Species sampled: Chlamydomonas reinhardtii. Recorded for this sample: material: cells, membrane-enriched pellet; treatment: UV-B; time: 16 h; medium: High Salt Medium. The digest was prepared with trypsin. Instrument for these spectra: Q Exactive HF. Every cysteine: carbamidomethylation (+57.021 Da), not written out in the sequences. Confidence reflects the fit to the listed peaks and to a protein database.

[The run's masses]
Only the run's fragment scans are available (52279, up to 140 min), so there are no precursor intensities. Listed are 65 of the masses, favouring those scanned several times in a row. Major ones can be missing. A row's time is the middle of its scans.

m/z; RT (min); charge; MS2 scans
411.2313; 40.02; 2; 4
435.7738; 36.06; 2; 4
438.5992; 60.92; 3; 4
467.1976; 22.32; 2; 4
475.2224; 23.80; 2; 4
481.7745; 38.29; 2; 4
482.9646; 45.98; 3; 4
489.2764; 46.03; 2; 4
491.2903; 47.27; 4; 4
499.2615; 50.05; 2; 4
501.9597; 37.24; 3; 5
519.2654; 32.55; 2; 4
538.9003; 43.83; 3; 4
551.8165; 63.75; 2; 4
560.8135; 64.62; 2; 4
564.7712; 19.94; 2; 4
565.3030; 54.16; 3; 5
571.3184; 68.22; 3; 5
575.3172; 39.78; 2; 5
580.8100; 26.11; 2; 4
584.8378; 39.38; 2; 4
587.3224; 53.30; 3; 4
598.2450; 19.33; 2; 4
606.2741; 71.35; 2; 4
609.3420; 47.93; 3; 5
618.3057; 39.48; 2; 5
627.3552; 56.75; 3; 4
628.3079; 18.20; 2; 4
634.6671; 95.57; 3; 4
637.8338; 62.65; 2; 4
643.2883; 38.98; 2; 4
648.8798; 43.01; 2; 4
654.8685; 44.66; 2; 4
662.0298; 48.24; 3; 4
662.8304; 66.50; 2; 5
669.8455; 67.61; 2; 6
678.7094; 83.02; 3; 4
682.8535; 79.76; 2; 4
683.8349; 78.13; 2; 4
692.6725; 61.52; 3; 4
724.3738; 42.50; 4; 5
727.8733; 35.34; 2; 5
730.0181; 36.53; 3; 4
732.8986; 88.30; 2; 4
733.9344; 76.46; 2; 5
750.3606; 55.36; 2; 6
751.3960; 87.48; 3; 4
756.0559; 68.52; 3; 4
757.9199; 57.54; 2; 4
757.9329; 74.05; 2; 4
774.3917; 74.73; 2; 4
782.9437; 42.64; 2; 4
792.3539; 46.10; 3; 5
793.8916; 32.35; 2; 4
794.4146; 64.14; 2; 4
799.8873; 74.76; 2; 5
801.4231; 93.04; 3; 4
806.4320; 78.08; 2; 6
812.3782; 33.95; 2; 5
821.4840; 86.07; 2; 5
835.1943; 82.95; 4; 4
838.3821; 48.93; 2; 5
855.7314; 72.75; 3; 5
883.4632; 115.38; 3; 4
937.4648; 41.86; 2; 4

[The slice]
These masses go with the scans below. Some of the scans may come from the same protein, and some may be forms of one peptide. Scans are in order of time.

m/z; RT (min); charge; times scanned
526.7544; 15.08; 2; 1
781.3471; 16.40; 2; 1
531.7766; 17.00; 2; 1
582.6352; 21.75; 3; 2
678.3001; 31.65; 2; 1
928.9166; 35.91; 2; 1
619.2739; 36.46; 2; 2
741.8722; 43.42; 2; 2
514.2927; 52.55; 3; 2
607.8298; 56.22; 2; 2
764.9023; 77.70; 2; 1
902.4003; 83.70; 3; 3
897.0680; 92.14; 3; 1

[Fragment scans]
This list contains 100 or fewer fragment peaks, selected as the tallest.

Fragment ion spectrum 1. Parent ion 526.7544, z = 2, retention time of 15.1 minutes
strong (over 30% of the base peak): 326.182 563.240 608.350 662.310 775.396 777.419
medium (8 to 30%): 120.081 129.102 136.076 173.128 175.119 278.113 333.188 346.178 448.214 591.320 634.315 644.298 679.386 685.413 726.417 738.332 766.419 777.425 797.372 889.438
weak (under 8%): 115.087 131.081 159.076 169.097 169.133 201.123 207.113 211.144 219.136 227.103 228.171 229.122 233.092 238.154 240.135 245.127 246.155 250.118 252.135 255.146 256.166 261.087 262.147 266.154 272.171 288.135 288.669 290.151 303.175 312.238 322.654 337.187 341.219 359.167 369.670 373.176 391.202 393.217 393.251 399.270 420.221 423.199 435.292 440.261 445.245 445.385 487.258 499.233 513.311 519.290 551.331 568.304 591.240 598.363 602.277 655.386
Rank 1: YNIVDDASR - 99%
From: Uncharacterized protein (CHLRE_01g047800v5, A8HN52)
Fragment assignments: 775.396 y7, 662.310 y6, 563.240 y5, 448.214 y4, 278.113 b2, 889.438 y8, 175.119 y1, 136.076 imm Y, 644.298 y6-H2O, 333.188 y3, 261.087 b2-NH3, 391.202 b3, 250.118 a2, 245.127 y2-NH3, 322.654 y6-H2O^2, 262.147 y2

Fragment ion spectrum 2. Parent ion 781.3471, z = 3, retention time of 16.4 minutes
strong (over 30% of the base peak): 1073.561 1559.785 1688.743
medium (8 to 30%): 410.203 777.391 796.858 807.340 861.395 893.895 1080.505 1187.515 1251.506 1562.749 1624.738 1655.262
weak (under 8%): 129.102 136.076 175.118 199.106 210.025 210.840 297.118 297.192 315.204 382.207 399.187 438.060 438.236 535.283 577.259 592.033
Rank 1: (-17.03)-QNAIM(+15.99)PPPKDPEM(+15.99)ATEEESGR - 90%
From: Uncharacterized protein (CHLRE_03g171100v5, A0A2K3DX26)
Fragment assignments: 1688.743 y15, 1624.738 y15-CH4SO, 1187.515 y11-CH4SO, 1251.506 y11, 410.203 b4, 807.340 y7, 382.207 a4, 535.283 int(PPPKD), 438.236 int(PPKD), 297.118 b3, 577.259 y5, 175.118 y1

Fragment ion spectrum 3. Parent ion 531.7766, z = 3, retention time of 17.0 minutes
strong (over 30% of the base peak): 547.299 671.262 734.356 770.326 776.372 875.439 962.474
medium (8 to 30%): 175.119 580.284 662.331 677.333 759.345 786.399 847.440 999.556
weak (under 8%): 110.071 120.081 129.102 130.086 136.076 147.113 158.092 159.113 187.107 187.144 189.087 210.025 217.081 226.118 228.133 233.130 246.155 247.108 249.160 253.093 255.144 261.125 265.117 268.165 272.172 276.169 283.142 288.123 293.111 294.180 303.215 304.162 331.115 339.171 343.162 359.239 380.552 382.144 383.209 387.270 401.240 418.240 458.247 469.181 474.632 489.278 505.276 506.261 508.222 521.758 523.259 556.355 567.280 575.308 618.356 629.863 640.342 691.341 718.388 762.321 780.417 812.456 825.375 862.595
Rank 1: no reliable match

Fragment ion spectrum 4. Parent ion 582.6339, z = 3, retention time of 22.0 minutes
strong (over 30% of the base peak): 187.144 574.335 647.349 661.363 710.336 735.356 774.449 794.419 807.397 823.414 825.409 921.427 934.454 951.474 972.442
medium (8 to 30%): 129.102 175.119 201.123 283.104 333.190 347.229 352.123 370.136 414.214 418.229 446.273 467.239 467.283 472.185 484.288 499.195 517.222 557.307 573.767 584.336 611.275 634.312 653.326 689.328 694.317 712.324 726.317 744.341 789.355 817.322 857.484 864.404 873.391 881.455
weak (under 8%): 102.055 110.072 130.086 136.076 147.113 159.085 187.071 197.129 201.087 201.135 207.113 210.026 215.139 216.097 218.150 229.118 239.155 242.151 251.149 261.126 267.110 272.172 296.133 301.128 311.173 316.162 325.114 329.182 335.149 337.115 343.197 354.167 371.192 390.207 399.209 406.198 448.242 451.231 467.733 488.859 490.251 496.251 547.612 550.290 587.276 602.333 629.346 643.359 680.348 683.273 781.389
Rank 1: VESAHSTIM(+15.99)LSQLSAR - 99%
From: Uncharacterized protein (CHLRE_03g171100v5, A0A2K3DX26)
Fragment assignments: 661.363 y6, 774.449 y7, 574.335 y5, 972.442 b9, 825.409 b8, 807.397 b8-H2O, 446.273 y4, 712.324 b7, 694.317 b7-H2O, 857.484 y8-CH4SO, 557.307 y5-NH3, 201.123 a2, 333.190 y3, 611.275 b6, 175.119 y1, 680.348 y12^2, 643.359 y6-H2O, 329.182 int(LSQ), 110.072 imm H, 296.133 int(SAH), 311.173 int(LSQ-H2O), 102.055 imm E, 229.118 b2, 316.162 y3-NH3

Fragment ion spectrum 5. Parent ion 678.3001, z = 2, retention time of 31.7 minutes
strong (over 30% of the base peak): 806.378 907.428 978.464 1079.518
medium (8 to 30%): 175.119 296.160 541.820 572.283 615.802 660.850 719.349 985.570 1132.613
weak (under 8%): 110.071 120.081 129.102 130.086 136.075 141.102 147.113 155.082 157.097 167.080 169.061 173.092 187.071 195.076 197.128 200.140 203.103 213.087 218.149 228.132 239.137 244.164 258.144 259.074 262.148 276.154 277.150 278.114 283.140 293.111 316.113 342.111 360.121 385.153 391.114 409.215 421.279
Rank 1: EM(+15.99)TATSFYFSR - 99%
From: Magnesium-protoporphyrin IX methyltransferase C-terminal domain-containing protein (CHLRE_12g498550v5, A8JGJ6)
Fragment assignments: 907.428 y7, 1079.518 y9, 806.378 y6, 978.464 y8, 719.349 y5, 572.283 y4, 175.119 y1, 360.121 b3-H2O, 259.074 b2-H2O, 409.215 y3, 136.075 imm Y, 262.148 y2, 213.087 b2-CH4SO, 120.081 imm F, 173.092 int(TA), 155.082 int(TA-H2O)

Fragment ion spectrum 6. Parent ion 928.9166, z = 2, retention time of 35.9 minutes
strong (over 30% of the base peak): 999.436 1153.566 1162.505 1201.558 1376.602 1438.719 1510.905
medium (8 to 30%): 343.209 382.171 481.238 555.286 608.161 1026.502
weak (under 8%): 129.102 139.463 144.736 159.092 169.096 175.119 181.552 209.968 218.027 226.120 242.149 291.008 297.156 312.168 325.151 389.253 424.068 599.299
Rank 1: (-17.03)-QAAAGVDVYDEAEPDPAR - 90%
From: CCAAT-binding factor domain-containing protein (CHLRE_01g068377v5, A0A2K3E8I4)
Fragment assignments: 1162.505 y10, 1376.602 y12, 999.436 y9, 555.286 y5, 343.209 y3, 481.238 b6, 382.171 b5, 325.151 b4, 297.156 a4, 226.120 a3, 175.119 y1, 169.096 int(PA)

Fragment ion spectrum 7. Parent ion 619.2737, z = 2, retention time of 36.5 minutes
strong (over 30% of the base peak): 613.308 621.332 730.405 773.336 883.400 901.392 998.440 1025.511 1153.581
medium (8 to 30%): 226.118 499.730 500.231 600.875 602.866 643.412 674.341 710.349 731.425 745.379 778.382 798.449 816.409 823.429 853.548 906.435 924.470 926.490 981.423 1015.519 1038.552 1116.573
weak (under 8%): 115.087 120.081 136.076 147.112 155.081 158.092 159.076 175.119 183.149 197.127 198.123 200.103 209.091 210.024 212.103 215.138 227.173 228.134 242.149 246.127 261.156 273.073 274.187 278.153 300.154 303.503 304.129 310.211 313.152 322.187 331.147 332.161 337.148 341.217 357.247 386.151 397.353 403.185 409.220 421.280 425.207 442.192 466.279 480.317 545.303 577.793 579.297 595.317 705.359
Rank 1: (-17.03)-QQPQCGFSFR - 99%
From: Uncharacterized protein (CHLRE_01g047800v5, A8HN52)
Fragment assignments: 773.336 y6, 998.440 y8, 901.392 y7, 883.400 y7-H2O, 613.308 y5, 981.423 y8-NH3, 499.730 y8^2, 409.220 y3, 175.119 y1, 442.192 y7-H2O^2, 386.151 int(PQC), 120.081 imm F, 322.187 y2, 337.148 b3, 212.103 a2, 158.092 y1-NH3

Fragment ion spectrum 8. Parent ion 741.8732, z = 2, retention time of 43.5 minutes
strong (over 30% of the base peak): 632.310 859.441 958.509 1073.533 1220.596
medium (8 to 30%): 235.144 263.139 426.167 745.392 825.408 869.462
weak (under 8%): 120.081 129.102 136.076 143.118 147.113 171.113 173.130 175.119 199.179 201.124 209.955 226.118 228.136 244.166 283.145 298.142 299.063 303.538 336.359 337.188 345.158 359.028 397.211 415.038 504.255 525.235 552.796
Rank 1: VYFDVNIGANSAGR - 99%
From: Peptidyl-prolyl cis-trans isomerase (CHLRE_12g495951v5, A8JDL5)
Fragment assignments: 1220.596 y12, 859.441 y9, 632.310 y7, 1073.533 y11, 958.509 y10, 745.392 y8, 235.144 a2, 426.167 int(YFD), 263.139 b2, 525.235 b4, 136.076 imm Y, 504.255 y5, 175.119 y1, 120.081 imm F, 228.136 int(NI), 143.118 int(IG-CO), 171.113 int(IG)

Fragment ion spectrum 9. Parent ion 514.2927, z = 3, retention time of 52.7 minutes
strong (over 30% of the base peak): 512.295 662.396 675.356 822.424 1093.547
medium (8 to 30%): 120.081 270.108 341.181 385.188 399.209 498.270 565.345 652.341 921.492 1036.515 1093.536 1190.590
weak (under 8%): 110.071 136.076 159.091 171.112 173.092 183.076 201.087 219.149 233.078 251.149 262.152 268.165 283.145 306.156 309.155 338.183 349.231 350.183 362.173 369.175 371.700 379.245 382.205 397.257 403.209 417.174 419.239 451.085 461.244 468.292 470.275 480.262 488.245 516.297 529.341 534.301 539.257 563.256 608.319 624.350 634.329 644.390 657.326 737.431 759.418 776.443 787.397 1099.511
Rank 1: PTWLPGLNPPAHLK - 99%
From: Chlorophyll a-b binding protein, chloroplastic (Q8S567)
Fragment assignments: 662.396 y6, 565.345 y5, 652.341 b6, 385.188 b3, 498.270 b4, 634.329 b6-H2O, 776.443 y7, 470.275 a4, 759.418 y7-NH3, 403.209 int(PPAH), 624.350 a6, 309.155 int(NPP), 397.257 y3, 382.205 int(PGLN), 480.262 b4-H2O, 468.292 y4, 306.156 int(PAH), 419.239 int(PAHL), 159.091 imm W, 268.165 int(LPG), 379.245 y3-H2O, 171.112 a2, 110.071 imm H

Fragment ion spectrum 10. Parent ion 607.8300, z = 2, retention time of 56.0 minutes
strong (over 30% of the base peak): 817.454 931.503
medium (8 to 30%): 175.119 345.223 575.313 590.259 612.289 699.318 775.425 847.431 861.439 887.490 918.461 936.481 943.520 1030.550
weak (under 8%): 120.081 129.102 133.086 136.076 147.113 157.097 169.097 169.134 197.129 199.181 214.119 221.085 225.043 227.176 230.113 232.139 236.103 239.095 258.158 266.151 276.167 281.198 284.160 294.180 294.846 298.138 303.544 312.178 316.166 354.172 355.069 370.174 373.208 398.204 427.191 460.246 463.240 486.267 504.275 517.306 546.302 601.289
Rank 1: SPVNPIFDLGR - 99%
From: NADH-ubiquinone oxidoreductase chain 5 (ND5, P08739)
Fragment assignments: 817.454 y7, 931.503 y8, 1030.550 y9, 345.223 y3, 175.119 y1, 266.151 b3-H2O, 120.081 imm F, 398.204 b4, 284.160 b3, 460.246 y4, 157.097 a2, 232.139 y2, 197.129 int(PV), 214.119 int(VN), 169.134 int(PV-CO)

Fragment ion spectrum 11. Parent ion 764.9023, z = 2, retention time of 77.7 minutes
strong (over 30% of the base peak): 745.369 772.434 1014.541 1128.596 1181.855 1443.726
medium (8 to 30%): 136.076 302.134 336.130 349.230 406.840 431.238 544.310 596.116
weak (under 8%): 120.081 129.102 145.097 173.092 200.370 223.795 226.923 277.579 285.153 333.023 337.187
Rank 1: TAEVNLEDLLGAAGR - 99%
From: CCAAT-binding factor domain-containing protein (CHLRE_01g068377v5, A0A2K3E8I4)
Fragment assignments: 1128.596 y11, 1014.541 y10, 772.434 y8, 544.310 y6, 302.134 b3, 431.238 y5, 173.092 b2, 145.097 a2

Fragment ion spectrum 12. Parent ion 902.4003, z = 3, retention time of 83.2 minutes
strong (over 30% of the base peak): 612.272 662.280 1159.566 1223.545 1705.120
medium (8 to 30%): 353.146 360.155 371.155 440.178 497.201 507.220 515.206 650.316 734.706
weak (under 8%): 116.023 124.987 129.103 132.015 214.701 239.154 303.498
Rank 1: (-17.03)-QTGTSGFINSFPFDPAGM(+15.99)NSPSM(+15.99)ATK - 60%; else something unlisted - 40%
From: Chlorophyll a-b binding protein, chloroplastic (Q8S567), if the peptide is right
Fragment assignments: 1223.545 y12, 662.280 b7, 612.272 y12^2, 497.201 b6-H2O, 650.316 y6, 371.155 b4, 360.155 int(PFD), 440.178 b5-H2O, 515.206 b6, 507.220 int(FPFD), 353.146 b4-H2O, 129.103 y1-H2O

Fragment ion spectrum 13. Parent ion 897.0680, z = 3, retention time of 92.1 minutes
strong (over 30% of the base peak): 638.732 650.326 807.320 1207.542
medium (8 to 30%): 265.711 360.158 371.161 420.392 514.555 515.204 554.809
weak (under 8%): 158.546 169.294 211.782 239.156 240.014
Rank 1: (-17.03)-QTGTSGFINSFPFDPAGMNSPSM(+15.99)ATK - 55%; else something unlisted - 45%
From: Chlorophyll a-b binding protein, chloroplastic (Q8S567), if the peptide is right
Fragment assignments: 1207.542 y12, 650.326 y6, 515.204 b6, 360.158 int(PFD), 371.161 b4

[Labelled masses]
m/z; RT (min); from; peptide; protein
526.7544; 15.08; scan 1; YNIVDDASR; Uncharacterized protein (A8HN52)
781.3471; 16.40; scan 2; (-17.03)-QNAIM(+15.99)PPPKDPEM(+15.99)ATEEESGR; Uncharacterized protein (A0A2K3DX26)
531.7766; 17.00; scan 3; no label; -
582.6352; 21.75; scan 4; VESAHSTIM(+15.99)LSQLSAR; Uncharacterized protein (A0A2K3DX26)
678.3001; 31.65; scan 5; EM(+15.99)TATSFYFSR; Magnesium-protoporphyrin IX methyltransferase C-terminal domain-containing protein (A8JGJ6)
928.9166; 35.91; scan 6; (-17.03)-QAAAGVDVYDEAEPDPAR; CCAAT-binding factor domain-containing protein (A0A2K3E8I4)
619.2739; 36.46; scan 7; (-17.03)-QQPQCGFSFR; Uncharacterized protein (A8HN52)
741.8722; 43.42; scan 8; VYFDVNIGANSAGR; Peptidyl-prolyl cis-trans isomerase (A8JDL5)
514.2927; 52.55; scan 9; PTWLPGLNPPAHLK; Chlorophyll a-b binding protein, chloroplastic (Q8S567)
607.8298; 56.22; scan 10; SPVNPIFDLGR; ND5
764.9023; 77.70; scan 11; TAEVNLEDLLGAAGR; CCAAT-binding factor domain-containing protein (A0A2K3E8I4)
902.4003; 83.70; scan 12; (-17.03)-QTGTSGFINSFPFDPAGM(+15.99)NSPSM(+15.99)ATK (uncertain); Chlorophyll a-b binding protein, chloroplastic (Q8S567), if the peptide is right
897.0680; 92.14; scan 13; (-17.03)-QTGTSGFINSFPFDPAGMNSPSM(+15.99)ATK (uncertain); Chlorophyll a-b binding protein, chloroplastic (Q8S567), if the peptide is right

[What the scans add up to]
- Scans 1 and 7: 2 peptides of Uncharacterized protein (CHLRE_01g047800v5, A8HN52). These scans cover residues 107-115 and 195-204 of its 281 residues.
- Scans 2 and 4: 2 peptides of Uncharacterized protein (CHLRE_03g171100v5, A0A2K3DX26). These scans cover residues 83-98 and 169-189 of its 256 residues.
- Scans 6 and 11: 2 peptides of CCAAT-binding factor domain-containing protein (CHLRE_01g068377v5, A0A2K3E8I4). These scans cover residues 550-567 and 606-620 of its 680 residues.